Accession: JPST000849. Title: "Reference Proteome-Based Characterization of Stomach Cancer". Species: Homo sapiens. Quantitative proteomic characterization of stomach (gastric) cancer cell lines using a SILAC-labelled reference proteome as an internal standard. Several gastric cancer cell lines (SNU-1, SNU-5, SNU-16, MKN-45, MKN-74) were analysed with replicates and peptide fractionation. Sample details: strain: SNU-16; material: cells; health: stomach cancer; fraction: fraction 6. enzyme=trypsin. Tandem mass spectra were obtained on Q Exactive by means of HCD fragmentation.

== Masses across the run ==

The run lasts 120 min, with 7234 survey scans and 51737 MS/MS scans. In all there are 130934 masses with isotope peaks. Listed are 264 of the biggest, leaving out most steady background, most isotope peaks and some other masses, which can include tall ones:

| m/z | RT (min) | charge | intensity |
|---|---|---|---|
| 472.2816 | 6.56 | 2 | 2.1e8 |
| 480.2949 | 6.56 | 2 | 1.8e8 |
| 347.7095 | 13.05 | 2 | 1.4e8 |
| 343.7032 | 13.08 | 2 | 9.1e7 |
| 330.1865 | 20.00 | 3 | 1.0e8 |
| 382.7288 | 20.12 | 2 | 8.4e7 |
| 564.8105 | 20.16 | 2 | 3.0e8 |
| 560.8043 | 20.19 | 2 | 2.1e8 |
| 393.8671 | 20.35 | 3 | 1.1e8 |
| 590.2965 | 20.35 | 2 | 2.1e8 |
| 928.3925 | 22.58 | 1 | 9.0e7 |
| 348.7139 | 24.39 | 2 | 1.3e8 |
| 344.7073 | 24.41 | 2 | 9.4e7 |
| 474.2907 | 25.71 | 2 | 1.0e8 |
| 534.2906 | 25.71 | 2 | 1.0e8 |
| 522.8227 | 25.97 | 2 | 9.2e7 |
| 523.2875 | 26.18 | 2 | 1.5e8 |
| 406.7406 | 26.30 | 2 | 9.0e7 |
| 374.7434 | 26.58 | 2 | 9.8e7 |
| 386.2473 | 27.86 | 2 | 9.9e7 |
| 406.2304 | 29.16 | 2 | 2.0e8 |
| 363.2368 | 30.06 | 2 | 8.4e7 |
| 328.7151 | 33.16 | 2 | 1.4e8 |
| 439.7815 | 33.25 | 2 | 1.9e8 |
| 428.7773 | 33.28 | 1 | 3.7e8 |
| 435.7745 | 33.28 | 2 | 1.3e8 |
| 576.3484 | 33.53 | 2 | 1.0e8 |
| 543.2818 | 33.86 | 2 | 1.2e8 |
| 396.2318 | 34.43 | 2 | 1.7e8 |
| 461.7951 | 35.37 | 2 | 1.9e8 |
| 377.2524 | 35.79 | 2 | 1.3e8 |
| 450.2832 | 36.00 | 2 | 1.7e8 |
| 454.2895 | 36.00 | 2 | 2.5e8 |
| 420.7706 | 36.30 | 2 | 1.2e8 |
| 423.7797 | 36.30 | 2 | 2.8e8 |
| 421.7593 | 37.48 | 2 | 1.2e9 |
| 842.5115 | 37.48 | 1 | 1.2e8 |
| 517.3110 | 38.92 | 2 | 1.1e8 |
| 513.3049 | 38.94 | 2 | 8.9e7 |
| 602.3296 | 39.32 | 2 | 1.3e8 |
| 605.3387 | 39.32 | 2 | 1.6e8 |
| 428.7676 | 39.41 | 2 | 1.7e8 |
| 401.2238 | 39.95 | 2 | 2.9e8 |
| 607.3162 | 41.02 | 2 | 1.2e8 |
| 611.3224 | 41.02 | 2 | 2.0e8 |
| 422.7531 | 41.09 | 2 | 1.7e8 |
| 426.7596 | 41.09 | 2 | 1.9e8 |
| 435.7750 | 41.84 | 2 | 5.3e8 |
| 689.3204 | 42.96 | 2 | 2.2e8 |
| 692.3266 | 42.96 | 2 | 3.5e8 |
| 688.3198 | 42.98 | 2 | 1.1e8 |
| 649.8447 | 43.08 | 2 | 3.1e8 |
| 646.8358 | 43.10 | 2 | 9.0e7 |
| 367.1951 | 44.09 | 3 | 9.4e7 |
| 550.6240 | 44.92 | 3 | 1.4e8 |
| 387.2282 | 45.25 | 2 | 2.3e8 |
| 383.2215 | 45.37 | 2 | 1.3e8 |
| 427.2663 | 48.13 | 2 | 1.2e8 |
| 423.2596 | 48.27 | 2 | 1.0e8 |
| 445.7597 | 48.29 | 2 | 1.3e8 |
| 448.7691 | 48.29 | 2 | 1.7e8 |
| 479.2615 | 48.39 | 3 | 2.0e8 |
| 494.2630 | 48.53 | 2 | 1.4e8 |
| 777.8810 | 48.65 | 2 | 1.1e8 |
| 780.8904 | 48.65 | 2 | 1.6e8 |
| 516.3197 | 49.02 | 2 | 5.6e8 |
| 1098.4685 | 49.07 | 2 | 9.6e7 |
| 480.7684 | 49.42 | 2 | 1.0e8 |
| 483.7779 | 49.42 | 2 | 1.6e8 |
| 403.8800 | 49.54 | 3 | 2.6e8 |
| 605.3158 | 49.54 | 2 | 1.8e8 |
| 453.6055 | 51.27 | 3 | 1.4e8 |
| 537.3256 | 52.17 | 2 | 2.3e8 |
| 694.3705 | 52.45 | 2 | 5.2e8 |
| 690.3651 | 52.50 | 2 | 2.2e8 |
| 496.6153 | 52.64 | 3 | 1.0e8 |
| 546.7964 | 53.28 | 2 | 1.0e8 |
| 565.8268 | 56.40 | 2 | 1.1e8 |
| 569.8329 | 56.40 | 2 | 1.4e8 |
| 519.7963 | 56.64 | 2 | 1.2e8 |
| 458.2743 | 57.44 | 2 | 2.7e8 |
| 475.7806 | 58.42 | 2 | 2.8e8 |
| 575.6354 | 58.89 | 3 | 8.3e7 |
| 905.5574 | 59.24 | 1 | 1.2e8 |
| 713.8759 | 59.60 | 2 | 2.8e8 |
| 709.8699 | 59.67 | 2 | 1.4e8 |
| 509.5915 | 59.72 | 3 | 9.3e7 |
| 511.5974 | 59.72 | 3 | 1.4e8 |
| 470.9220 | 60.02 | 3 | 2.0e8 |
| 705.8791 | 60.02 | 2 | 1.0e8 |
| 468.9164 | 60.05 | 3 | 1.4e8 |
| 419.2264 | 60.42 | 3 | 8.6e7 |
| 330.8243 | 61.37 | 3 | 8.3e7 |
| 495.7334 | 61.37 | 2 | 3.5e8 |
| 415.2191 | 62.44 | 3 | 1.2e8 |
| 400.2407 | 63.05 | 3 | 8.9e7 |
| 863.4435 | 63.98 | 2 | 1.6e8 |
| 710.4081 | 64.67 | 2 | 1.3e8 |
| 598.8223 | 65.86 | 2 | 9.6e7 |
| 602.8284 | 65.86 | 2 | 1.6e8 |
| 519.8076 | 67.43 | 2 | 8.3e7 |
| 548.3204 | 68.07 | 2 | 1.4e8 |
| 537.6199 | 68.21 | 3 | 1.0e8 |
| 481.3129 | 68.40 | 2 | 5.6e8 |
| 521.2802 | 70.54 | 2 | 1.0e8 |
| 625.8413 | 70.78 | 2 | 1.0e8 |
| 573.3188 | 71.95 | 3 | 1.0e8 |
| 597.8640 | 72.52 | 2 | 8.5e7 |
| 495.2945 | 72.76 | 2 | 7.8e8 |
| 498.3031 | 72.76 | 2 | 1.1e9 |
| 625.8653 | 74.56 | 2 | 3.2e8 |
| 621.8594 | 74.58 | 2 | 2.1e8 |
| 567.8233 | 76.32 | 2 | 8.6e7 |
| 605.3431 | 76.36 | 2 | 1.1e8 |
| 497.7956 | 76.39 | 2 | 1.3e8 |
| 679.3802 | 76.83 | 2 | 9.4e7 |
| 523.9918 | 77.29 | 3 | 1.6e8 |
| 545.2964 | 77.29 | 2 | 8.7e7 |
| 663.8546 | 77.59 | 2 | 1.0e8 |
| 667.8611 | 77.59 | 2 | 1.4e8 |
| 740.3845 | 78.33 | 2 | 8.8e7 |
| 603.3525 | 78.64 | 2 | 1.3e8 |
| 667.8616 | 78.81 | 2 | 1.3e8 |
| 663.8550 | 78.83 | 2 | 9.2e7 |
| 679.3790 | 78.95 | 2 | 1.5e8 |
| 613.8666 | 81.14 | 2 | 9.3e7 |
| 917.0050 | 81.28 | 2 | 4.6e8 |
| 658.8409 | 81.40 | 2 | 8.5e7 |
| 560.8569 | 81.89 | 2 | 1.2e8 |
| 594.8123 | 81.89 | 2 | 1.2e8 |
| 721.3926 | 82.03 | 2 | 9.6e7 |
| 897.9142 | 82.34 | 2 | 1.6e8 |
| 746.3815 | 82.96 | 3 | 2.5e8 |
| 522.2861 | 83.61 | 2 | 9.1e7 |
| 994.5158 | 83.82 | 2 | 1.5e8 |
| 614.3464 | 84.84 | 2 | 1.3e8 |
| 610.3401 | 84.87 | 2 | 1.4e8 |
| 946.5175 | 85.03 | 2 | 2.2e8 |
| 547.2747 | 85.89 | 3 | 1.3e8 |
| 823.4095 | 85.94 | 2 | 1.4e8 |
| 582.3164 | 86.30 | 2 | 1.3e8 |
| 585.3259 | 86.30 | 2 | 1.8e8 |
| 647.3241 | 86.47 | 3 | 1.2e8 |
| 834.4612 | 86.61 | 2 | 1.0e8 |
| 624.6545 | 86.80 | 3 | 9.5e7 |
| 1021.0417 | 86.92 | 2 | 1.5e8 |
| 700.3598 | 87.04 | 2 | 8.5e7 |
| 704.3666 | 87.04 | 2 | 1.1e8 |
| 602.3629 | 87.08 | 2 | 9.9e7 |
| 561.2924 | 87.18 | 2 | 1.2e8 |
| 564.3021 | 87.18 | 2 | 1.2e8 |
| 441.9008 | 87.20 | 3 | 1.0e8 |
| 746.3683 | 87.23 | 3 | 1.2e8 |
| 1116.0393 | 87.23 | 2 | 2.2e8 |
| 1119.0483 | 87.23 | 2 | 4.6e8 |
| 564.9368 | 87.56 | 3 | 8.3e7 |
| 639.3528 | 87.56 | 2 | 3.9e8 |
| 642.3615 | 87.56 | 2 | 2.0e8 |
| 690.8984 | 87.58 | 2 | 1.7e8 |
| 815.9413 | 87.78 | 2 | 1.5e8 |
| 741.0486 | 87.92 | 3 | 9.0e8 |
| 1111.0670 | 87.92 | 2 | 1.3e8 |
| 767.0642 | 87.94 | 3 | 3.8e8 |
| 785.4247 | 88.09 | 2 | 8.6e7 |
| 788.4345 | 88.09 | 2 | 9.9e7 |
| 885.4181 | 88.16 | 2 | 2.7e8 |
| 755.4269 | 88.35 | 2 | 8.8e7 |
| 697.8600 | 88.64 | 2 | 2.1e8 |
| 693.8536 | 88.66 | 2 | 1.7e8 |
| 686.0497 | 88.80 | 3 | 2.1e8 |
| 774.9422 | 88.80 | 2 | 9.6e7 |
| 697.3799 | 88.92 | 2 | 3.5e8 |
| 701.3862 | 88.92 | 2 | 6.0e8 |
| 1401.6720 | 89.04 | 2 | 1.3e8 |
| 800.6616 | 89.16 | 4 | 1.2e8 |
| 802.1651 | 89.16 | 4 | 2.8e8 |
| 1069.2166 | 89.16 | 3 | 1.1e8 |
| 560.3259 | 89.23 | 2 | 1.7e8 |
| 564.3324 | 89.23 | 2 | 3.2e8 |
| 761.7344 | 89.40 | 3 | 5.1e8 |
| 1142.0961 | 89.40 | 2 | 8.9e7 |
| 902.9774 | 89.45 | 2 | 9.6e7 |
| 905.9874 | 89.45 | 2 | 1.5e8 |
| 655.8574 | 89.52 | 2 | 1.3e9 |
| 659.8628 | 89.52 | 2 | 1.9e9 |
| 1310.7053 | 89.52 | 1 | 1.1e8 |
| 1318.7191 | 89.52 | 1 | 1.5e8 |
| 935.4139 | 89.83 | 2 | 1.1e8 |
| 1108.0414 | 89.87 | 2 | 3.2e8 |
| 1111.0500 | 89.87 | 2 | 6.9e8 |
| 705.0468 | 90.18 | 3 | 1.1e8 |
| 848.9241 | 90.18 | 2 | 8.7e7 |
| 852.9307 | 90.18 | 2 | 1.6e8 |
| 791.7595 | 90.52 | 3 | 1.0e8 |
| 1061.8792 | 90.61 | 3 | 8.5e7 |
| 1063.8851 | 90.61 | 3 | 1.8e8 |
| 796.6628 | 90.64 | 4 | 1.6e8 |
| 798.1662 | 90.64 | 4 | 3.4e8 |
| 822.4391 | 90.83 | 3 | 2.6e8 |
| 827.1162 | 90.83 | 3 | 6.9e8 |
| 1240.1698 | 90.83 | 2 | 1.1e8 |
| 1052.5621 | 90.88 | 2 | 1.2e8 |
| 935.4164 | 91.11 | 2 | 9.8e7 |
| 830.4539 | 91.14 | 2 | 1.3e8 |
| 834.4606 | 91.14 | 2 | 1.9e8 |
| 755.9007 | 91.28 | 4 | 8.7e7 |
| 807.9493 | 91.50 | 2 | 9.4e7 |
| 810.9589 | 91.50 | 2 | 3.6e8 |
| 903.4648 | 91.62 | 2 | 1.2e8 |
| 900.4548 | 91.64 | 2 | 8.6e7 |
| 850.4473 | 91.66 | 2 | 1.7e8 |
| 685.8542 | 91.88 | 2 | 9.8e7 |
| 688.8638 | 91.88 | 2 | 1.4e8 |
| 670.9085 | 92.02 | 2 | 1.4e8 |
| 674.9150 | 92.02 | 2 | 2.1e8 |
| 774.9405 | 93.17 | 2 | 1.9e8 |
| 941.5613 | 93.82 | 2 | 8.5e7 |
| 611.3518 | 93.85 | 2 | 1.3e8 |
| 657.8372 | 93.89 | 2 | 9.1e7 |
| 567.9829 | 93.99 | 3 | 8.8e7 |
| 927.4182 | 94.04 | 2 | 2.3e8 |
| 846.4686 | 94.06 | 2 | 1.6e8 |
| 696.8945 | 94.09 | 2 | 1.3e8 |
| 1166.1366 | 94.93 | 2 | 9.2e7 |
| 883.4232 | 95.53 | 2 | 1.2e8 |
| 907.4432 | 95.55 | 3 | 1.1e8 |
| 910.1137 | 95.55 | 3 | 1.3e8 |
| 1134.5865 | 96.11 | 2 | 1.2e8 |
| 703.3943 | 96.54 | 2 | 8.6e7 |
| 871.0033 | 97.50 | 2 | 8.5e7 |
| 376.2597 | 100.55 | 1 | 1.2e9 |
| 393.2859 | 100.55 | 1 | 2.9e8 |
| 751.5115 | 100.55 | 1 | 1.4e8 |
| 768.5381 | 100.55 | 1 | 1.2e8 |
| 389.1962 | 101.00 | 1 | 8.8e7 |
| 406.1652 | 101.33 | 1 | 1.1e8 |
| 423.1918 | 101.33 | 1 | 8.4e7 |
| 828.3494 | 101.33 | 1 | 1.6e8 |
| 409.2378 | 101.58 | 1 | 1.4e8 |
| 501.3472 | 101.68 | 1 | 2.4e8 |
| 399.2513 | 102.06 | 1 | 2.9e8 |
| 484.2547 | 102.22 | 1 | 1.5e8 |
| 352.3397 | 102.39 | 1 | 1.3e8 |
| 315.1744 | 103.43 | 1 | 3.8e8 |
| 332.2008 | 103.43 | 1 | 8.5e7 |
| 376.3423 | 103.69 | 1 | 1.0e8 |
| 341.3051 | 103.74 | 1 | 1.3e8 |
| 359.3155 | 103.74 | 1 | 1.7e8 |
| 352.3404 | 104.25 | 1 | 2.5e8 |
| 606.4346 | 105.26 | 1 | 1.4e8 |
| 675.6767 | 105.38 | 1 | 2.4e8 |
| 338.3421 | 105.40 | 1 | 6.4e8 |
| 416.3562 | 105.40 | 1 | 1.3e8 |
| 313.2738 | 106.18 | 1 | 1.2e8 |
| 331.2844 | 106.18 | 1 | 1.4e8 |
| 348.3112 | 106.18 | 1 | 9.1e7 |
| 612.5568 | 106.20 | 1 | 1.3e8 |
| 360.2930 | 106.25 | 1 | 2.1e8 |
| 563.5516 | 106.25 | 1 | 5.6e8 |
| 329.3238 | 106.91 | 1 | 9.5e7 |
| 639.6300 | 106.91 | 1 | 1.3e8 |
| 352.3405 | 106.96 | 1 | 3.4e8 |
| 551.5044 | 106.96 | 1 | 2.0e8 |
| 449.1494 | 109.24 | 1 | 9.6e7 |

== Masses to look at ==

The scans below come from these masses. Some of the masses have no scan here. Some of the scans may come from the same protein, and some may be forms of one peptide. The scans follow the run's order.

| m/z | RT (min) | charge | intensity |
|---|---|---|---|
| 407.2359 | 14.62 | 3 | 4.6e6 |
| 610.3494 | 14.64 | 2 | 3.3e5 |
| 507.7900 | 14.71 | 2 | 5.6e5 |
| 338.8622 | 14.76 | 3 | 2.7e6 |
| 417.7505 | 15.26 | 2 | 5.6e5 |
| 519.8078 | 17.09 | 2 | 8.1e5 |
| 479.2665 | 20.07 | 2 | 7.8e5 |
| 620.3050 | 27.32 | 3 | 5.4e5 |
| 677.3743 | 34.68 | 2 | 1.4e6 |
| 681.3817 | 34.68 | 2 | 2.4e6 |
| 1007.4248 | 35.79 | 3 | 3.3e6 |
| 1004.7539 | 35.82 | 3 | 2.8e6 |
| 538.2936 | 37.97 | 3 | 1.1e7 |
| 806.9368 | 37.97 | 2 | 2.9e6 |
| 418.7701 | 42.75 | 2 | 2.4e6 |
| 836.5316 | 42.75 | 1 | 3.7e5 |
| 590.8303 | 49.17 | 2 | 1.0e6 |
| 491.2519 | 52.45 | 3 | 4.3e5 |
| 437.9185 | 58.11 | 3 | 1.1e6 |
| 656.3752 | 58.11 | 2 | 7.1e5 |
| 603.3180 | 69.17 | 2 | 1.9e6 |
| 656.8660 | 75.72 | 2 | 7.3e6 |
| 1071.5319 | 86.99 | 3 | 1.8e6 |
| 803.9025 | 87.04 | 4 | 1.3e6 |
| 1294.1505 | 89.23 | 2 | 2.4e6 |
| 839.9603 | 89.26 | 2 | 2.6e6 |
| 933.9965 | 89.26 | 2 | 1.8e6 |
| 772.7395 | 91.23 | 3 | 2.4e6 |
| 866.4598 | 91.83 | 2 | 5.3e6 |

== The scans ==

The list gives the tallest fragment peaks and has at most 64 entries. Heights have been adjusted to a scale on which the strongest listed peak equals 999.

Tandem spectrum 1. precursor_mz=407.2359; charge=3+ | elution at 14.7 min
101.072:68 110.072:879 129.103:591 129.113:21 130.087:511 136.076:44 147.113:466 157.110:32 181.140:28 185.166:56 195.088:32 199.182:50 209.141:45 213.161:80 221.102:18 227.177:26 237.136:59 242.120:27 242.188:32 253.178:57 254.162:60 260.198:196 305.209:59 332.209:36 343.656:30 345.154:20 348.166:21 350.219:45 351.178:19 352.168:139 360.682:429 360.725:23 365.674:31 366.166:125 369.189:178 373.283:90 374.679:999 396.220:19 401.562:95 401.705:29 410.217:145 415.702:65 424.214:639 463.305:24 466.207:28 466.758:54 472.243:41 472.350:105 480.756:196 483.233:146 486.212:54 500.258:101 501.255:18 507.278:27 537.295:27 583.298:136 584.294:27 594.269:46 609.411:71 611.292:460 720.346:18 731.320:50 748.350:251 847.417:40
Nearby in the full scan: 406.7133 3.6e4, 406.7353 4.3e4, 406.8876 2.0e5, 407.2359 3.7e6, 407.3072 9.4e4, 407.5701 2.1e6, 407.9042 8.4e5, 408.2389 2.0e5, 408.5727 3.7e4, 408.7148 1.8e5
Candidate: RPDNQHVILK
Posterior probability: 99%
Protein: Mucin-2 (MUC2, Q02817)
Fragment annotation: 147.113 y1; 260.198 y2; 373.283 y3; 472.350 y4; 609.411 y5; 305.209 y5^2; 254.162 b2; 369.189 b3; 483.233 b4; 242.120 b4^2; 611.292 b5; 748.350 b6; 374.679 b6^2; 847.417 b7; 424.214 b7^2; 480.756 b8^2; 537.295 b9^2; 129.103 y1-H2O; 130.087 y1-NH3; 242.188 y2-H2O; 360.725 y6-NH3^2; 237.136 b2-NH3; 351.178 b3-H2O; 466.207 b4-NH3; 594.269 b5-NH3; 731.320 b6-NH3; 365.674 b6-H2O^2; 366.166 b6-NH3^2; 415.702 b7-NH3^2; 472.243 b8-NH3^2; 129.113 a1; 583.298 a5; 401.562 precursor-NH3^3; 185.166 int VI-CO; 199.182 int IL-CO; 213.161 int VI; 227.177 int IL; 350.219 int HVI; 463.305 int HVIL; 101.072 immonium Q; 110.072 immonium H

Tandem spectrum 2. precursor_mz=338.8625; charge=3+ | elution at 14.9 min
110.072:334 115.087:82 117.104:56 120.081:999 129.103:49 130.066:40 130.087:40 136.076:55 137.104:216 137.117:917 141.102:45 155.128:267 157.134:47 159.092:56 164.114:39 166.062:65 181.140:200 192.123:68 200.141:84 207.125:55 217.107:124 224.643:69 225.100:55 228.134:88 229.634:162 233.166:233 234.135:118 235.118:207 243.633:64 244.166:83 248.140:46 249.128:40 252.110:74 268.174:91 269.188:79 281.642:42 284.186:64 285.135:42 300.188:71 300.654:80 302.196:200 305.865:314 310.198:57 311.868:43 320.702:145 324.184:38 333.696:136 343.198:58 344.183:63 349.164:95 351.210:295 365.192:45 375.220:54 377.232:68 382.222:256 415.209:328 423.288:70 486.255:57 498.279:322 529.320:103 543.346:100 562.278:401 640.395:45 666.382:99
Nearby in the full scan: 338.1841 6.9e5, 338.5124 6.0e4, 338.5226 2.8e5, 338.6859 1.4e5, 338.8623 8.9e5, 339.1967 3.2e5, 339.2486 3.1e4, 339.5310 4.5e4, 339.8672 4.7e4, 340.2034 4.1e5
Candidate: DK[Label:13C(6)15N(2)]PHNIFK[Label:13C(6)15N(2)]
Posterior probability: 99%
Protein: DnaJ homolog subfamily B member 1 (DNAJB1, P25685)
Fragment annotation: 155.128 y1; 302.196 y2; 529.320 y4; 666.382 y5; 333.696 y5^2; 382.222 y6^2; 486.255 b4; 243.633 b4^2; 300.654 b5^2; 137.117 y1-H2O; 284.186 y2-H2O; 234.135 b2-H2O; 235.118 b2-NH3; 349.164 int PHN; 365.192 int HNI; 110.072 immonium H; 120.081 immonium F

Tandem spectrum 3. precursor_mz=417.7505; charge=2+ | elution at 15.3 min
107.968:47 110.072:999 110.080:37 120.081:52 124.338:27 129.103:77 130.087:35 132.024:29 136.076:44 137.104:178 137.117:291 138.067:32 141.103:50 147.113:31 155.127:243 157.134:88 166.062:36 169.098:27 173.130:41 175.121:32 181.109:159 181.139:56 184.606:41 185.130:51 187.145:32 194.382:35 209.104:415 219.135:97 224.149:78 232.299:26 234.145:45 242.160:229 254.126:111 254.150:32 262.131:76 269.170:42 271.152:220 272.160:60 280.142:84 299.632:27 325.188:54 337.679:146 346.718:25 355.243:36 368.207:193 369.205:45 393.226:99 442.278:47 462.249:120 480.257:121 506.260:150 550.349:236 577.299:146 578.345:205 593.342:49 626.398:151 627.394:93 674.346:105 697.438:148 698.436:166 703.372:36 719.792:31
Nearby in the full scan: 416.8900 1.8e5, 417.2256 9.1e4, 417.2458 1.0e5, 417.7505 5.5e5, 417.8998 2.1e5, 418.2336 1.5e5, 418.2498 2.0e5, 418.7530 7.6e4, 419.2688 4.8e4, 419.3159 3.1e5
Candidate: HAALSLSK[Label:13C(6)15N(2)]
Posterior probability: 99%
Protein: Integrin-linked kinase-associated serine/threonine phosphatase 2C (ILKAP, Q9H0C8)
Fragment annotation: 155.127 y1; 242.160 y2; 355.243 y3; 442.278 y4; 626.398 y6; 697.438 y7; 209.104 b2; 280.142 b3; 393.226 b4; 480.257 b5; 593.342 b6; 137.117 y1-H2O; 224.149 y2-H2O; 262.131 b3-H2O; 462.249 b5-H2O; 181.109 a2; 157.134 int AL-CO; 185.130 int AL; 254.150 int ALS-H2O; 272.160 int ALS; 110.072 immonium H

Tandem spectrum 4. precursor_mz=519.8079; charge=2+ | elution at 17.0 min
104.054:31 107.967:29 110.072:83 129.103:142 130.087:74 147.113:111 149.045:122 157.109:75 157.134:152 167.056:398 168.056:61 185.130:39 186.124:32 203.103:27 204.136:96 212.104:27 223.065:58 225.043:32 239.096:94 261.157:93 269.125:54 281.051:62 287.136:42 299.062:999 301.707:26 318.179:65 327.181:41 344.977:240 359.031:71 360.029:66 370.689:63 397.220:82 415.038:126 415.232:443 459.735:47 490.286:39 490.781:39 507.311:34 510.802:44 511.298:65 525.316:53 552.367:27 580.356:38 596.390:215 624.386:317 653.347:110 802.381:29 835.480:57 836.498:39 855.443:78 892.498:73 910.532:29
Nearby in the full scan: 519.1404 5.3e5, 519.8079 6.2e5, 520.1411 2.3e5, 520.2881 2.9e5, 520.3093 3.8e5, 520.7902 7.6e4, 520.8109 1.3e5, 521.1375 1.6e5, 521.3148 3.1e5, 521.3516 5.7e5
Candidate: RPAVTVPGGGK
Posterior probability: 99%
Protein: Mucin-2 (MUC2, Q02817)
Fragment annotation: 147.113 y1; 204.136 y2; 261.157 y3; 318.179 y4; 415.232 y5; 525.316 b5; 624.386 b6; 835.480 b9; 892.498 b10; 129.103 y1-H2O; 130.087 y1-NH3; 186.124 y2-H2O; 507.311 b5-H2O; 596.390 a6; 510.802 precursor-H2O^2; 511.298 precursor-NH3^2; 212.104 int PGG; 269.125 int PGGG

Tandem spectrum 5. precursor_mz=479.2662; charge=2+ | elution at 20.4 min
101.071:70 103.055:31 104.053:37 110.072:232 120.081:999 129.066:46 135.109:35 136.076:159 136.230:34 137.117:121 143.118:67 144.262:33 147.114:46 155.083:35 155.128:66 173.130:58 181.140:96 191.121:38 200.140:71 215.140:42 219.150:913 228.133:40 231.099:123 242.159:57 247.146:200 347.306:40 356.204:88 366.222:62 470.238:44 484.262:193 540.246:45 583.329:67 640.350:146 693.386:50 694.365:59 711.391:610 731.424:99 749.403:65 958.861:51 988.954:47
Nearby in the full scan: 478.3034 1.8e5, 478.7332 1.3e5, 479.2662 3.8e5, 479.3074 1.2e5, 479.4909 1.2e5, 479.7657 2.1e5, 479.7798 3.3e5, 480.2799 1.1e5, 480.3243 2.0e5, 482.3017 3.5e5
Candidate: FVAGVGANSK[Label:13C(6)15N(2)]
Posterior probability: 99%
Protein: GTP-binding protein 10 (GTPBP10, A4D1E9)
Fragment annotation: 155.128 y1; 242.159 y2; 356.204 y3; 484.262 y5; 583.329 y6; 640.350 y7; 711.391 y8; 247.146 b2; 137.117 y1-H2O; 693.386 y8-H2O; 694.365 y8-NH3; 219.150 a2; 101.071 int AG-CO; 129.066 int AG; 228.133 int VAG; 120.081 immonium F

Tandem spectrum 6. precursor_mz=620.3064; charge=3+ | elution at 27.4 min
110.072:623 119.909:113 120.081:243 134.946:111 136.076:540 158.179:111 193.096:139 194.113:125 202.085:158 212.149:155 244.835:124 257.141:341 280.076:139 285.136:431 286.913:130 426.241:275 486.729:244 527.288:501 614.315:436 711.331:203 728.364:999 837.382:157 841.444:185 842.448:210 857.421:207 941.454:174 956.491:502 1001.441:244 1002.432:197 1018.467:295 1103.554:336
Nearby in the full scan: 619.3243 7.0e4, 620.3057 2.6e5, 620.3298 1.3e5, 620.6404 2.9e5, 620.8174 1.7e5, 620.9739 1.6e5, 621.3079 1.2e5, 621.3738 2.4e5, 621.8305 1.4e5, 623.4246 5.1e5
Candidate: QSLTHGSSGYINSTGSTR[Label:13C(6)]
Posterior probability: 90%
Protein: Collagen alpha-1(XVII) chain (COL17A1, Q9UMD9)
Fragment annotation: 426.241 y4; 527.288 y5; 614.315 y6; 728.364 y7; 841.444 y8; 711.331 b7; 1018.467 b10; 857.421 y17-NH3^2; 837.382 b9-H2O; 1001.441 b10-NH3; 110.072 immonium H; 136.076 immonium Y

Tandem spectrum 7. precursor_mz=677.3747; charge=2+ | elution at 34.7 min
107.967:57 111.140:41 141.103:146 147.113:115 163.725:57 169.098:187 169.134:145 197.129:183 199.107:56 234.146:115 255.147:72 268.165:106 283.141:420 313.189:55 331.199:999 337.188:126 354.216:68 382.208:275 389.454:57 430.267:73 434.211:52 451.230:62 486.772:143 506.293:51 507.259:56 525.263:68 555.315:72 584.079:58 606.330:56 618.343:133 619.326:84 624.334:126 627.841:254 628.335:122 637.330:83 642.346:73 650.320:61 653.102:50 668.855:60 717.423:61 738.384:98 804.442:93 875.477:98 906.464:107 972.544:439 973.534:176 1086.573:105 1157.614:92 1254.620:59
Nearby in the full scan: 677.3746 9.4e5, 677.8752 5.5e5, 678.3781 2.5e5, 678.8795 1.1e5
Candidate: VPANPASVSTVPSK
Posterior probability: 99%
Protein: Mitochondrial antiviral-signaling protein (MAVS, Q7Z434)
Fragment annotation: 147.113 y1; 234.146 y2; 331.199 y3; 430.267 y4; 618.343 y6; 717.423 y7; 804.442 y8; 875.477 y9; 972.544 y10; 486.772 y10^2; 1086.573 y11; 1157.614 y12; 627.841 y13^2; 197.129 b2; 268.165 b3; 382.208 b4; 637.330 b7; 313.189 y3-H2O; 619.326 b7-H2O; 906.464 b10-H2O; 169.134 a2; 354.216 a4; 668.855 precursor-NH3^2; 141.103 int PA-CO; 169.098 int PA; 283.141 int PAN; 451.230 int PANPA

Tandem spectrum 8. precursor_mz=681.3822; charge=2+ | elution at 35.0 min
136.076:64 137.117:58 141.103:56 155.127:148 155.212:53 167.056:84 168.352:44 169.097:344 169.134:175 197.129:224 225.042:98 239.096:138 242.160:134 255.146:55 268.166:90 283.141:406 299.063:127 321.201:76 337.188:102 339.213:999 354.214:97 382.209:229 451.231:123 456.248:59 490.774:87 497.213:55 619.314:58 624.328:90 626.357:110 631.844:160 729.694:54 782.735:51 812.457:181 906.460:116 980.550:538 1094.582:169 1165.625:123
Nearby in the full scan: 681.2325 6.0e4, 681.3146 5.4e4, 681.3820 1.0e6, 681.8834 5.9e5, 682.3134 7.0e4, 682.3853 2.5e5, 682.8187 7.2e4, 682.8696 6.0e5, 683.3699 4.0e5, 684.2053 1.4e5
Relative to scan 7, the neutral mass is about 8.02 Da heavier. The peaks in common include that scan's b2, b3 and b4. Moved by the same mass: scan 7's y1 to 155.127, y2 to 242.160, y3 to 339.213, y6 to 626.357, y8 to 812.457.
Candidate: VPANPASVSTVPSK[Label:13C(6)15N(2)]
Posterior probability: 99%
Protein: Mitochondrial antiviral-signaling protein (MAVS, Q7Z434)
Fragment annotation: 155.127 y1; 242.160 y2; 339.213 y3; 626.357 y6; 812.457 y8; 980.550 y10; 490.774 y10^2; 1094.582 y11; 1165.625 y12; 631.844 y13^2; 197.129 b2; 268.166 b3; 382.209 b4; 137.117 y1-H2O; 321.201 y3-H2O; 354.214 y7-H2O^2; 619.314 b7-H2O; 906.460 b10-H2O; 169.134 a2; 141.103 int PA-CO; 169.097 int PA; 283.141 int PAN; 451.231 int PANPA

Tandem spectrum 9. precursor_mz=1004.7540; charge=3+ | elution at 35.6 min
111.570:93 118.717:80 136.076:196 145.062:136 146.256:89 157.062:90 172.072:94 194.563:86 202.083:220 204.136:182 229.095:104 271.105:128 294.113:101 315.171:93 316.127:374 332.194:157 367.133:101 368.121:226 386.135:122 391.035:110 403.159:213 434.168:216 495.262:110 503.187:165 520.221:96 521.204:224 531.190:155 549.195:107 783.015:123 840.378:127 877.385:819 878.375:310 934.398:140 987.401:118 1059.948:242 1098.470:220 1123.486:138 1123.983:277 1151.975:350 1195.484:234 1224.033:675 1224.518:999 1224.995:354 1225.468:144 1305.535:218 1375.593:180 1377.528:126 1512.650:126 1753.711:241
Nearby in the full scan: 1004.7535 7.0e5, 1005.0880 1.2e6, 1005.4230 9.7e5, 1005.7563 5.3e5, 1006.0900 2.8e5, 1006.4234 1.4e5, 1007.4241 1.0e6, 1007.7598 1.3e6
Candidate: SGGNSYGSGGASYNPGSHGGYGGGSGGGSSYQGK
Posterior probability: 99%
Protein: Interleukin enhancer-binding factor 3 (ILF3, Q12906)
Fragment annotation: 204.136 y2; 332.194 y3; 495.262 y4; 840.378 y9; 1098.470 y13; 1375.593 y16; 1512.650 y17; 877.385 y20^2; 934.398 y21^2; 1123.486 y25^2; 1151.975 y26^2; 1195.484 y27^2; 1224.033 y28^2; 1305.535 y29^2; 145.062 b2; 202.083 b3; 316.127 b4; 403.159 b5; 315.171 y3-NH3; 386.135 b5-NH3; 549.195 b6-NH3; 172.072 int GN; 229.095 int GGN; 136.076 immonium Y; 1123.983 y25^2+i

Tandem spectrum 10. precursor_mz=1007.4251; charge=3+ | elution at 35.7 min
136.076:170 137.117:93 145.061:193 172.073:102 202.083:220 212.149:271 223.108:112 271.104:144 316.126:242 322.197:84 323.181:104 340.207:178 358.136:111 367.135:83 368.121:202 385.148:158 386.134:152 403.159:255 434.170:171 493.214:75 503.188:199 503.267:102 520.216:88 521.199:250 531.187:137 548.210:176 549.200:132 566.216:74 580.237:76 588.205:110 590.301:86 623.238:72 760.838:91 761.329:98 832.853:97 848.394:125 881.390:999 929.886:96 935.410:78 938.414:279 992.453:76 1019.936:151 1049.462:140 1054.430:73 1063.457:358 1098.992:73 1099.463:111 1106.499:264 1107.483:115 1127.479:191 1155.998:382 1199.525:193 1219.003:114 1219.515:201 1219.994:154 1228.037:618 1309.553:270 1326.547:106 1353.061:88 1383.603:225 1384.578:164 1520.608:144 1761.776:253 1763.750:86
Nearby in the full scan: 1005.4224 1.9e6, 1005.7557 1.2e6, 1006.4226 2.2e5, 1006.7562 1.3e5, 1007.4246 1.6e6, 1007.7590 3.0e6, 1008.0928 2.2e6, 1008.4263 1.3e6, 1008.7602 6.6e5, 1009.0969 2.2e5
Compared with scan 9, the neutral mass is about 8.01 Da heavier. Recurring here: that scan's b2, b3, b4 and b5. Shifted by that mass: that scan's y2 to 212.149, y3 to 340.207, y4 to 503.267, y9 to 848.394, y13 to 1106.499.
Candidate: SGGNSYGSGGASYNPGSHGGYGGGSGGGSSYQGK[Label:13C(6)15N(2)]
Posterior probability: 99%
Protein: Interleukin enhancer-binding factor 3 (ILF3, Q12906)
Fragment annotation: 212.149 y2; 340.207 y3; 503.267 y4; 590.301 y5; 848.394 y9; 992.453 y11; 1049.462 y12; 1106.499 y13; 1383.603 y16; 760.838 y17^2; 832.853 y19^2; 1761.776 y20; 881.390 y20^2; 938.414 y21^2; 1019.936 y22^2; 1063.457 y23^2; 1098.992 y24^2; 1127.479 y25^2; 1155.998 y26^2; 1199.525 y27^2; 1228.037 y28^2; 1309.553 y29^2; 1353.061 y30^2; 145.061 b2; 202.083 b3; 316.126 b4; 403.159 b5; 566.216 b6; 623.238 b7; 137.117 y1-H2O; 322.197 y3-H2O; 323.181 y3-NH3; 929.886 y21-NH3^2; 1054.430 y23-H2O^2; 1219.003 y28-H2O^2; 1219.515 y28-NH3^2; 385.148 b5-H2O; 386.134 b5-NH3; 548.210 b6-H2O; 549.200 b6-NH3; 172.073 int GN; 493.214 int PGSHGG; 136.076 immonium Y

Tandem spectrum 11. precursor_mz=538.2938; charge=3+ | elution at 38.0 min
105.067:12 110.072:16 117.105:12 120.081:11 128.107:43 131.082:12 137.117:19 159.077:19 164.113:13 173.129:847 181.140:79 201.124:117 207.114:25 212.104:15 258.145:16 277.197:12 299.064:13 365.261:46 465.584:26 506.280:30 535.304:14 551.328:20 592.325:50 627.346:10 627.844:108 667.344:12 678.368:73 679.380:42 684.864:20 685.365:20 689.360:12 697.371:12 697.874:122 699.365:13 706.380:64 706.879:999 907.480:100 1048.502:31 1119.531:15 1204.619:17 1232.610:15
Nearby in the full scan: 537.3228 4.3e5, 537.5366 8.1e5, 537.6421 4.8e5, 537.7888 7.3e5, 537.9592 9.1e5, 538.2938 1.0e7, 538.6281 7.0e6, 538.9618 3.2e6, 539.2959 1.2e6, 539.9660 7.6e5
Candidate: SIGTANR[Label:13C(6)]PMGAGEALR[Label:13C(6)]
Posterior probability: 99%
Protein: Interleukin enhancer-binding factor 3 (ILF3, Q12906)
Fragment annotation: 181.140 y1; 365.261 y3; 551.328 y5; 679.380 y7; 907.480 y9; 535.304 y10^2; 592.325 y11^2; 627.844 y12^2; 678.368 y13^2; 706.879 y14^2; 201.124 b2; 258.145 b3; 164.113 y1-NH3; 277.197 y2-NH3; 697.874 y14-H2O^2; 173.129 a2; 131.082 int GT-CO; 159.077 int GT

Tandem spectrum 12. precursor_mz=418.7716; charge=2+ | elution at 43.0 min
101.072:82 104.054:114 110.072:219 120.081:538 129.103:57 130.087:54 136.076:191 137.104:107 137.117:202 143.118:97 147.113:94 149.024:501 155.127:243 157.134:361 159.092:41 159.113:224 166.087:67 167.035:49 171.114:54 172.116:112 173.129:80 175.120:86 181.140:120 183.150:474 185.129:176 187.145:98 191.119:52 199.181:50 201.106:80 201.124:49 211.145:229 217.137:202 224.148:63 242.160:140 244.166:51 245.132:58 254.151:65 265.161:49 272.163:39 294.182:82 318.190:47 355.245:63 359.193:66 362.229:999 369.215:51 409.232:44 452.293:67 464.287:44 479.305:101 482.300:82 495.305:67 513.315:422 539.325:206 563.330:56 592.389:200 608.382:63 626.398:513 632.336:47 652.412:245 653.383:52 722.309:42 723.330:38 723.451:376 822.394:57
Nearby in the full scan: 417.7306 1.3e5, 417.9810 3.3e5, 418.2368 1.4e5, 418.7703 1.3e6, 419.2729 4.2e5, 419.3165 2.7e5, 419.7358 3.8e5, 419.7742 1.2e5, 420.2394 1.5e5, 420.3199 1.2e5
Candidate: LPLGTLSK[Label:13C(6)15N(2)]
Posterior probability: 99%
Protein: mRNA cap guanine-N(7) methyltransferase (RNMT, O43148)
Fragment annotation: 155.127 y1; 242.160 y2; 355.245 y3; 513.315 y5; 626.398 y6; 723.451 y7; 362.229 y7^2; 211.145 b2; 482.300 b5; 137.117 y1-H2O; 224.148 y2-H2O; 495.305 y5-H2O; 608.382 y6-H2O; 464.287 b5-H2O; 183.150 a2; 254.151 int LGT-H2O; 272.163 int LGT; 359.193 int GTLS; 369.215 int PLGT

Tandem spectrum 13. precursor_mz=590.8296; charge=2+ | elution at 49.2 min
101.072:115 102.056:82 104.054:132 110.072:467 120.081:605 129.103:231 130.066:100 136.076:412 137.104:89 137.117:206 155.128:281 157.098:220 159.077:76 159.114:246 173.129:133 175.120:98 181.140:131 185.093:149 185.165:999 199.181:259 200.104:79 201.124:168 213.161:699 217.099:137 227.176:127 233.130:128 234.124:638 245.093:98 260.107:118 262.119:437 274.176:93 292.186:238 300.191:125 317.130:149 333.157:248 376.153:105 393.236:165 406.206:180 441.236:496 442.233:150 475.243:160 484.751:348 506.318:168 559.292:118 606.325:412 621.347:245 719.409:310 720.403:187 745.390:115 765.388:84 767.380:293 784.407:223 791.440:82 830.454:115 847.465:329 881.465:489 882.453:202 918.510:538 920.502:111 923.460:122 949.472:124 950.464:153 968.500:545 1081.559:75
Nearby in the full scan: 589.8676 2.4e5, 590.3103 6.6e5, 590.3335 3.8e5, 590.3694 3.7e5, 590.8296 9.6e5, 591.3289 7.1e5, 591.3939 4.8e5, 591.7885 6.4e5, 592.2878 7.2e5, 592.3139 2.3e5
Candidate: VLSPYDLTHK[Label:13C(6)15N(2)]
Posterior probability: 99%
Protein: Large ribosomal subunit protein uL16m (MRPL16, Q9NX20)
Fragment annotation: 155.128 y1; 292.186 y2; 393.236 y3; 506.318 y4; 621.347 y5; 784.407 y6; 881.465 y7; 441.236 y7^2; 968.500 y8; 484.751 y8^2; 213.161 b2; 300.191 b3; 137.117 y1-H2O; 274.176 y2-H2O; 767.380 y6-NH3; 185.165 a2; 157.098 int SP-CO; 173.129 int LS-CO; 185.093 int SP; 201.124 int LS; 376.153 int PYD; 110.072 immonium H; 136.076 immonium Y

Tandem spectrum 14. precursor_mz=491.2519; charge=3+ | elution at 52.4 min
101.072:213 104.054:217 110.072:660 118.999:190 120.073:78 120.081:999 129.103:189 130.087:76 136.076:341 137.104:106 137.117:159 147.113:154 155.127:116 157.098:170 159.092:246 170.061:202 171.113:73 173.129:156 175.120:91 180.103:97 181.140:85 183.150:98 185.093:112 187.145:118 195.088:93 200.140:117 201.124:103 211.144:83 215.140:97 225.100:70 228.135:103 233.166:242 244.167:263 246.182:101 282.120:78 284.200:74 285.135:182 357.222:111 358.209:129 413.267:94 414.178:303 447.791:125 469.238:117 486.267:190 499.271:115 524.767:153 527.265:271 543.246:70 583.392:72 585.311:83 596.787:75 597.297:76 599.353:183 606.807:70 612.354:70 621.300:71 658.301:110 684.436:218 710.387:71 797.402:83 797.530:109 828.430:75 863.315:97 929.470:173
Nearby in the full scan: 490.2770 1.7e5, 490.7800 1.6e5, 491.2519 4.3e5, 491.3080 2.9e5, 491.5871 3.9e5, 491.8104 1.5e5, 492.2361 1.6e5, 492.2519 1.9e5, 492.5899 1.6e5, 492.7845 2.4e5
Candidate: FHELMSQLQNPK
Posterior probability: 99%
Protein: GTP-binding protein 10 (GTPBP10, A4D1E9)
Fragment annotation: 147.113 y1; 244.167 y2; 358.209 y3; 486.267 y4; 599.353 y5; 285.135 b2; 414.178 b3; 527.265 b4; 658.301 b5; 129.103 y1-H2O; 130.087 y1-NH3; 469.238 y4-NH3; 710.387 y6-NH3; 585.311 y10-H2O^2; 499.271 a4; 101.072 immonium Q; 104.054 immonium M; 110.072 immonium H; 120.081 immonium F

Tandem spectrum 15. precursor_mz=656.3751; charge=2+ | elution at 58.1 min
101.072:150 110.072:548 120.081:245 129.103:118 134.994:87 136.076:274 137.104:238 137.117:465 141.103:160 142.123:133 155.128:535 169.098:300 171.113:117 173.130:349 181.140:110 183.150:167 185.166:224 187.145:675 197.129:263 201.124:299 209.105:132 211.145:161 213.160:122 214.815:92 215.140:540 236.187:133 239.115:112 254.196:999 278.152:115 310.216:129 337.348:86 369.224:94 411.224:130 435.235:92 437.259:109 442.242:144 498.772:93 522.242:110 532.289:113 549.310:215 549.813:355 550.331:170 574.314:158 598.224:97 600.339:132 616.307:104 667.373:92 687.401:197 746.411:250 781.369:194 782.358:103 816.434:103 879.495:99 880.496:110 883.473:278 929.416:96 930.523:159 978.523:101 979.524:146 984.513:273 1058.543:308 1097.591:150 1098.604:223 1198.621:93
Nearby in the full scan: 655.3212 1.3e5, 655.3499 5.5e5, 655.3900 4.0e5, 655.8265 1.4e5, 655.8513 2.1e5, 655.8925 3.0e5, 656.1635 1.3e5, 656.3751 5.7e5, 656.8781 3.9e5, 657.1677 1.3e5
Candidate: ITLTHTLYDVK[Label:13C(6)15N(2)]
Posterior probability: 99%
Protein: Kinesin-like protein KIF13B (KIF13B, Q9NQT8)
Fragment annotation: 155.128 y1; 254.196 y2; 369.224 y3; 532.289 y4; 746.411 y6; 883.473 y7; 442.242 y7^2; 984.513 y8; 1097.591 y9; 549.310 y9^2; 215.140 b2; 667.373 b6; 1058.543 b9; 137.117 y1-H2O; 236.187 y2-H2O; 197.129 b2-H2O; 310.216 b3-H2O; 187.145 a2; 239.115 int TH; 110.072 immonium H; 136.076 immonium Y

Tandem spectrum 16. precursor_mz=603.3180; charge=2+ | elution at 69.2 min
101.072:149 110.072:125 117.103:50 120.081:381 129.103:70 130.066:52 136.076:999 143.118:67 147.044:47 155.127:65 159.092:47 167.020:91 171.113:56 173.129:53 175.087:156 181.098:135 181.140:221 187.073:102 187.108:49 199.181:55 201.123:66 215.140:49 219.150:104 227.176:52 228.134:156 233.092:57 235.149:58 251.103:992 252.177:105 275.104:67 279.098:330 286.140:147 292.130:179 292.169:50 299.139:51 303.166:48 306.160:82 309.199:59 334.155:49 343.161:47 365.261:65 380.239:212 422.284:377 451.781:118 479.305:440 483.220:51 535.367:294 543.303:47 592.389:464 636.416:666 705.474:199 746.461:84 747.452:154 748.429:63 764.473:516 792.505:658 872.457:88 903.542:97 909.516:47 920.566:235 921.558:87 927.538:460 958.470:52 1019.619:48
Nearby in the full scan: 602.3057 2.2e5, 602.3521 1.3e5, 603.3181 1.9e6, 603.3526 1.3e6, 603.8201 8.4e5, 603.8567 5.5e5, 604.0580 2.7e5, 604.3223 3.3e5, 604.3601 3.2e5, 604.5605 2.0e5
Candidate: DYYQTLGLAR[Label:13C(6)]
Posterior probability: 99%
Protein: DnaJ homolog subfamily B member 1 (DNAJB1, P25685)
Fragment annotation: 181.140 y1; 252.177 y2; 365.261 y3; 422.284 y4; 535.367 y5; 636.416 y6; 764.473 y7; 927.538 y8; 279.098 b2; 235.149 y2-NH3; 746.461 y7-H2O; 747.452 y7-NH3; 251.103 a2; 143.118 int LG-CO; 171.113 int LG; 215.140 int TL; 292.130 int YQ; 101.072 immonium Q; 136.076 immonium Y

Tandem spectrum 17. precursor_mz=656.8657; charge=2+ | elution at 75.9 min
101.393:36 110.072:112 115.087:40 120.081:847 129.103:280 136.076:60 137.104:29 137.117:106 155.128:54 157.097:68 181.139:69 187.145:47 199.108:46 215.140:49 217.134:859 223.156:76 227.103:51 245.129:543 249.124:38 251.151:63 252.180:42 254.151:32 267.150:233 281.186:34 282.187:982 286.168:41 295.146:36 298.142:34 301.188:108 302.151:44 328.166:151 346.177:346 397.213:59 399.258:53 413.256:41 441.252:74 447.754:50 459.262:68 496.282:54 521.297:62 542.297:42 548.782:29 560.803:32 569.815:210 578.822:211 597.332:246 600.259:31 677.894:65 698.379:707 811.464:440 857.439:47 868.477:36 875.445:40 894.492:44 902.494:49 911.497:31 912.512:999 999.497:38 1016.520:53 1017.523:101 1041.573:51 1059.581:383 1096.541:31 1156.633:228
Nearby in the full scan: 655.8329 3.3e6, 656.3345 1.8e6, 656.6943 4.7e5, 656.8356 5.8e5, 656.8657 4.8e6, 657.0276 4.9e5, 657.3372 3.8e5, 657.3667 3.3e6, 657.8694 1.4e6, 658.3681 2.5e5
Candidate: GVPFTLTTVDTR[Label:13C(6)]
Posterior probability: 99%
Protein: Chloride intracellular channel protein 3 (CLIC3, O95833)
Fragment annotation: 181.139 y1; 282.187 y2; 397.213 y3; 496.282 y4; 597.332 y5; 698.379 y6; 811.464 y7; 912.512 y8; 1059.581 y9; 1156.633 y10; 578.822 y10^2; 157.097 b2; 254.151 b3; 447.754 y8-H2O^2; 1041.573 y9-H2O; 569.815 y10-H2O^2; 129.103 a2; 187.145 int TL-CO; 215.140 int TL; 217.134 int PF-CO; 245.129 int PF; 249.124 int FT; 328.166 int PFT-H2O; 346.177 int PFT; 459.262 int PFTL; 120.081 immonium F

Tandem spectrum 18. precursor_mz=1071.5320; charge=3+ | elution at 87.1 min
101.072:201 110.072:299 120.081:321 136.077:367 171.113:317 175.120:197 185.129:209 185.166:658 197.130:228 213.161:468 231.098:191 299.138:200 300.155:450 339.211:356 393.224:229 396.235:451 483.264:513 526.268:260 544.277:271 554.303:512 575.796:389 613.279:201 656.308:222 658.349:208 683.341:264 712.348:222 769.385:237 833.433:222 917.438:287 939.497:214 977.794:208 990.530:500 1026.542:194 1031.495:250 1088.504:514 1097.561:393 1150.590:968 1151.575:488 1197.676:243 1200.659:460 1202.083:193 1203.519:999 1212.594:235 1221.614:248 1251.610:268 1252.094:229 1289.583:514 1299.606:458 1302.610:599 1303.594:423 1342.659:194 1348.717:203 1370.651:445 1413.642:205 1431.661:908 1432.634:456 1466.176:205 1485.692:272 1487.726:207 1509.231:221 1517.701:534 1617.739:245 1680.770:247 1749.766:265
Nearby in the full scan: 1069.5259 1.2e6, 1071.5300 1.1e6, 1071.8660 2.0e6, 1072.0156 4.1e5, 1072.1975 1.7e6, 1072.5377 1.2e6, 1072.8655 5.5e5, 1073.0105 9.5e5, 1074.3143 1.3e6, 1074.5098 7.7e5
Candidate: LVSQTGPVHAPIFTM[Oxidation]SVEVDGNSFEASGPSK[Label:13C(6)15N(2)]
Posterior probability: 99%
Protein: Interleukin enhancer-binding factor 3 (ILF3, Q12906)
Fragment annotation: 339.211 y3; 396.235 y4; 483.264 y5; 554.303 y6; 683.341 y7; 917.438 y9; 1031.495 y10; 1088.504 y11; 1203.519 y12; 1302.610 y13; 1431.661 y14; 1617.739 y16; 1342.659 y26^2; 213.161 b2; 990.530 b10; 1200.659 b12; 1413.642 y14-H2O; 833.433 b16-NH3^2; 185.166 a2; 197.130 int PV; 101.072 immonium Q; 110.072 immonium H; 120.081 immonium F

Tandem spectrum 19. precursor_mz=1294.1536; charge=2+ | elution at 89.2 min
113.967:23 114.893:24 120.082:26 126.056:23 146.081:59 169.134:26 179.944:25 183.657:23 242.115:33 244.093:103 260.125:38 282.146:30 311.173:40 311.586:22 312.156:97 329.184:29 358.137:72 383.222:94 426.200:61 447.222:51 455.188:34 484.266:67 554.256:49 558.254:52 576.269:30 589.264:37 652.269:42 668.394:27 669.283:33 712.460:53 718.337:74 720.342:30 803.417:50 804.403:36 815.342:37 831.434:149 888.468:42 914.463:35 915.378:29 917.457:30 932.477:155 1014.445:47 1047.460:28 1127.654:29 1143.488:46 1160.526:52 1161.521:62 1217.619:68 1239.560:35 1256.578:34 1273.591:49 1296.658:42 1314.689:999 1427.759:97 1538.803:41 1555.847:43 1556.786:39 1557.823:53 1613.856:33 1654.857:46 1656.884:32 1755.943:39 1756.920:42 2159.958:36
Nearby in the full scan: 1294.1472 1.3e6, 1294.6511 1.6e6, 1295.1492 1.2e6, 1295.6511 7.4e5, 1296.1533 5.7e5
Candidate: NENPVDYTVQIPPSTTYAITPMK[Label:13C(6)15N(2)]
Posterior probability: 99%
Protein: Interleukin enhancer-binding factor 3 (ILF3, Q12906)
Fragment annotation: 383.222 y3; 484.266 y4; 668.394 y6; 1217.619 y11; 1314.689 y12; 1427.759 y13; 1555.847 y14; 1755.943 y16; 244.093 b2; 358.137 b3; 455.188 b4; 554.256 b5; 669.283 b6; 1160.526 b10; 1273.591 b11; 1296.658 y12-H2O; 1538.803 y14-NH3; 652.269 b6-NH3; 915.378 b8-H2O; 1014.445 b9-H2O; 1143.488 b10-NH3; 1256.578 b11-NH3; 282.146 int PPS; 311.173 int NPV; 312.156 int PVD; 329.184 int TVQ; 426.200 int NPVD; 576.269 int PVDYT; 1161.521 b10+i

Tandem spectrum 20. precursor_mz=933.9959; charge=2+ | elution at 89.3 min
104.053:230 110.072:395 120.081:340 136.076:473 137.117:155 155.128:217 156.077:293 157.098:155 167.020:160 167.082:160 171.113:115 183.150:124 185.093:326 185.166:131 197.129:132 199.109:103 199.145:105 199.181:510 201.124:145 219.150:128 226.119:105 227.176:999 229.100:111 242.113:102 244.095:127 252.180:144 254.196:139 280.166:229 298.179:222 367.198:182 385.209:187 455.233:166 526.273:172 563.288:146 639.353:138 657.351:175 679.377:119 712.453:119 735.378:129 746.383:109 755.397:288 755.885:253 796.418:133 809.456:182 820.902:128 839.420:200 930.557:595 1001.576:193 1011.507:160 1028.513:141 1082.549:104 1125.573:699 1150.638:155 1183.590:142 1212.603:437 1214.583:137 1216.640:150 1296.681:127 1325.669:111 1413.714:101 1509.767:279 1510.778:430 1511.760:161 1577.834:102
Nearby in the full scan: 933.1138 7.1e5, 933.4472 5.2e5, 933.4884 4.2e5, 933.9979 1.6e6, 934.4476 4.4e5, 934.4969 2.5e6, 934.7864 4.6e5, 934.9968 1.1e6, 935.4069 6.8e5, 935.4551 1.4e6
Candidate: ILMPSLSPTMEEGNIVK[Label:13C(6)15N(2)]
Posterior probability: 99%
Protein: Pyruvate dehydrogenase protein X component, mitochondrial (PDHX, O00330)
Fragment annotation: 155.128 y1; 254.196 y2; 796.418 y7; 1028.513 y9; 1125.573 y10; 563.288 y10^2; 1212.603 y11; 1325.669 y12; 1509.767 y14; 755.397 y14^2; 820.902 y15^2; 227.176 b2; 137.117 y1-H2O; 455.233 y8-H2O^2; 1011.507 y9-NH3; 746.383 y14-H2O^2; 199.181 a2; 280.166 int PSL-H2O; 298.179 int PSL; 385.209 int PSLS; 104.053 immonium M; 1510.778 y14+i

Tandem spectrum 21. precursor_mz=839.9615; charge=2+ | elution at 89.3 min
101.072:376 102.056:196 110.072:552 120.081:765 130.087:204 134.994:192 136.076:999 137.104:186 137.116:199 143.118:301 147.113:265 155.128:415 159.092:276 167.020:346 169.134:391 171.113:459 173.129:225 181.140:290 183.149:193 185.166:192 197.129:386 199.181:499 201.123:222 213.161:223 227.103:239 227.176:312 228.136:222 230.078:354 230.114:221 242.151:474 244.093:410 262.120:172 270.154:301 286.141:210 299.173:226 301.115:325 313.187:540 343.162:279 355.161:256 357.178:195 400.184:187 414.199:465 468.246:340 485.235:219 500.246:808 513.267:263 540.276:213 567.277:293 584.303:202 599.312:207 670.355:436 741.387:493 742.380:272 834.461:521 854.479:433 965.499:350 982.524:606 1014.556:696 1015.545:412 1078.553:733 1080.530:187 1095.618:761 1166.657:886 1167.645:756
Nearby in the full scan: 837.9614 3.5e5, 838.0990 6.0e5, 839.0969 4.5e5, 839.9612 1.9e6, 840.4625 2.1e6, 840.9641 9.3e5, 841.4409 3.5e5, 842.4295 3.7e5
Candidate: VADNLAIQLAAVTEDK[Label:13C(6)15N(2)]
Posterior probability: 99%
Protein: Interleukin enhancer-binding factor 3 (ILF3, Q12906)
Fragment annotation: 155.128 y1; 270.154 y2; 500.246 y4; 599.312 y5; 670.355 y6; 741.387 y7; 854.479 y8; 982.524 y9; 1095.618 y10; 1166.657 y11; 171.113 b2; 286.141 b3; 400.184 b4; 513.267 b5; 584.303 b6; 137.116 y1-H2O; 965.499 y9-NH3; 567.277 b6-NH3; 143.118 a2; 242.151 int AAV; 299.173 int NLA; 301.115 int ADN; 313.187 int AIQ; 343.162 int DNL; 414.199 int ADNL; 101.072 immonium Q; 102.056 immonium E

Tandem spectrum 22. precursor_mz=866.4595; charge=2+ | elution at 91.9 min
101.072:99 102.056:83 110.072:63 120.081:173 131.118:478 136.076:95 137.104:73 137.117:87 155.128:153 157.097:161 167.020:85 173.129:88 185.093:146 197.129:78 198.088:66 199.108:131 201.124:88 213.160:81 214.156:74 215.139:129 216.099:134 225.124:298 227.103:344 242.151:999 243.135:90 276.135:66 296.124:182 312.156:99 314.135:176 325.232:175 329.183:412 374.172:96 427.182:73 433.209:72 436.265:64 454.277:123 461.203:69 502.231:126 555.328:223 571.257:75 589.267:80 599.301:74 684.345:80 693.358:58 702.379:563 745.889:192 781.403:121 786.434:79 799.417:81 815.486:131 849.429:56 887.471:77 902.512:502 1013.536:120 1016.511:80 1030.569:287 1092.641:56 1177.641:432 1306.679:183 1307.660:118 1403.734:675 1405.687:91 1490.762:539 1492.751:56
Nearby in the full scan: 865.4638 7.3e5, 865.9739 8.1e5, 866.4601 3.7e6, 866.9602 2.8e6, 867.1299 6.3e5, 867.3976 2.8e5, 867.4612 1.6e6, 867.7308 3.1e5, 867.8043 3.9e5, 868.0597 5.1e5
Candidate: LQSPEFQSLFTEGLK[Label:13C(6)15N(2)]
Posterior probability: 99%
Protein: CCA tRNA nucleotidyltransferase 1, mitochondrial (TRNT1, Q96Q11)
Fragment annotation: 155.128 y1; 325.232 y3; 454.277 y4; 555.328 y5; 815.486 y7; 902.512 y8; 1030.569 y9; 1177.641 y10; 1306.679 y11; 1403.734 y12; 1490.762 y13; 745.889 y13^2; 242.151 b2; 329.183 b3; 137.117 y1-H2O; 436.265 y4-H2O; 1013.536 y9-NH3; 693.358 y12-H2O^2; 225.124 b2-NH3; 312.156 b3-NH3; 684.345 b6-H2O; 214.156 a2; 157.097 int SP-CO; 173.129 int SL-CO; 185.093 int SP; 198.088 int QS-H2O; 199.108 int PE-CO; 201.124 int SL; 216.099 int QS; 227.103 int PE; 276.135 int FQ; 296.124 int SPE-H2O; 314.135 int SPE; 374.172 int PEF; 461.203 int SPEF; 502.231 int PEFQ; 589.267 int PEFQS; 101.072 immonium Q; 102.056 immonium E; 120.081 immonium F

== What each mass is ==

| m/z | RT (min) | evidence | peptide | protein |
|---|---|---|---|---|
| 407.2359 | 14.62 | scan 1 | RPDNQHVILK | MUC2 |
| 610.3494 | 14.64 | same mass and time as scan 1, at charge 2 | RPDNQHVILK | MUC2 |
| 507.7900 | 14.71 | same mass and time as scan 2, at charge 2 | DK[Label:13C(6)15N(2)]PHNIFK[Label:13C(6)15N(2)] | DNAJB1 |
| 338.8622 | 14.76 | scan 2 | DK[Label:13C(6)15N(2)]PHNIFK[Label:13C(6)15N(2)] | DNAJB1 |
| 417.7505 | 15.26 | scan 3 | HAALSLSK[Label:13C(6)15N(2)] | ILKAP |
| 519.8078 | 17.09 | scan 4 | RPAVTVPGGGK | MUC2 |
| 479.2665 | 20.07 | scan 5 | FVAGVGANSK[Label:13C(6)15N(2)] | GTPBP10 |
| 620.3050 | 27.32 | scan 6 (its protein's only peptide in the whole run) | QSLTHGSSGYINSTGSTR[Label:13C(6)] | COL17A1 (rests on one peptide) |
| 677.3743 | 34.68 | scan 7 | VPANPASVSTVPSK | MAVS |
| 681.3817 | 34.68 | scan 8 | VPANPASVSTVPSK[Label:13C(6)15N(2)] | MAVS |
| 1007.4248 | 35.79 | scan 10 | SGGNSYGSGGASYNPGSHGGYGGGSGGGSSYQGK[Label:13C(6)15N(2)] | ILF3 |
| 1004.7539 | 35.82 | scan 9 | SGGNSYGSGGASYNPGSHGGYGGGSGGGSSYQGK | ILF3 |
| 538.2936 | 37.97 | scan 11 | SIGTANR[Label:13C(6)]PMGAGEALR[Label:13C(6)] | ILF3 |
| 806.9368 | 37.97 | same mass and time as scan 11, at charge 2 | SIGTANR[Label:13C(6)]PMGAGEALR[Label:13C(6)] | ILF3 |
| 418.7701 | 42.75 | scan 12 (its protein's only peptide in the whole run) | LPLGTLSK[Label:13C(6)15N(2)] | RNMT (rests on one peptide) |
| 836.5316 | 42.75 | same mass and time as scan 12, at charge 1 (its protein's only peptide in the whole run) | LPLGTLSK[Label:13C(6)15N(2)] | RNMT (rests on one peptide) |
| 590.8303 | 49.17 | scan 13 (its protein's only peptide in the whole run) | VLSPYDLTHK[Label:13C(6)15N(2)] | MRPL16 (rests on one peptide) |
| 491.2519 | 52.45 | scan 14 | FHELMSQLQNPK | GTPBP10 |
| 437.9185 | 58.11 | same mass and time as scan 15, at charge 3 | ITLTHTLYDVK[Label:13C(6)15N(2)] | KIF13B |
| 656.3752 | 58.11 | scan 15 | ITLTHTLYDVK[Label:13C(6)15N(2)] | KIF13B |
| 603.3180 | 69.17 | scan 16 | DYYQTLGLAR[Label:13C(6)] | DNAJB1 |
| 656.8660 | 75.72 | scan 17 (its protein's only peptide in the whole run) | GVPFTLTTVDTR[Label:13C(6)] | CLIC3 (rests on one peptide) |
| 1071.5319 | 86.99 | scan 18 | LVSQTGPVHAPIFTM[Oxidation]SVEVDGNSFEASGPSK[Label:13C(6)15N(2)] | ILF3 |
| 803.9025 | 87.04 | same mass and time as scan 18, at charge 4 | LVSQTGPVHAPIFTM[Oxidation]SVEVDGNSFEASGPSK[Label:13C(6)15N(2)] | ILF3 |
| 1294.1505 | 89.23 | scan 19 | NENPVDYTVQIPPSTTYAITPMK[Label:13C(6)15N(2)] | ILF3 |
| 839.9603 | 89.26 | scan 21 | VADNLAIQLAAVTEDK[Label:13C(6)15N(2)] | ILF3 |
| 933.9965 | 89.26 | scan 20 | ILMPSLSPTMEEGNIVK[Label:13C(6)15N(2)] | PDHX |
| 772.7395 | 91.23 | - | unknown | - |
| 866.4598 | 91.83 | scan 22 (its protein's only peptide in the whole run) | LQSPEFQSLFTEGLK[Label:13C(6)15N(2)] | TRNT1 (rests on one peptide) |

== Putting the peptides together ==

- Scans 1 and 4: 2 peptides of Mucin-2 (MUC2, Q02817). These scans cover residues 4780-4790 and 5109-5118 of its 5289 residues.
- Scans 2 and 16: 2 peptides of DnaJ homolog subfamily B member 1 (DNAJB1, P25685). These scans cover residues 4-13 and 241-248 of its 340 residues.
- Scans 5 and 14: 2 peptides of GTP-binding protein 10 (GTPBP10, A4D1E9). These scans cover residues 67-76 and 289-300 of its 387 residues.
- Scans 9, 10, 11, 18, 19 and 21: 5 peptides of Interleukin enhancer-binding factor 3 (ILF3, Q12906). These scans cover residues 128-143, 258-273, 349-371, 420-450 and 816-849 of its 894 residues.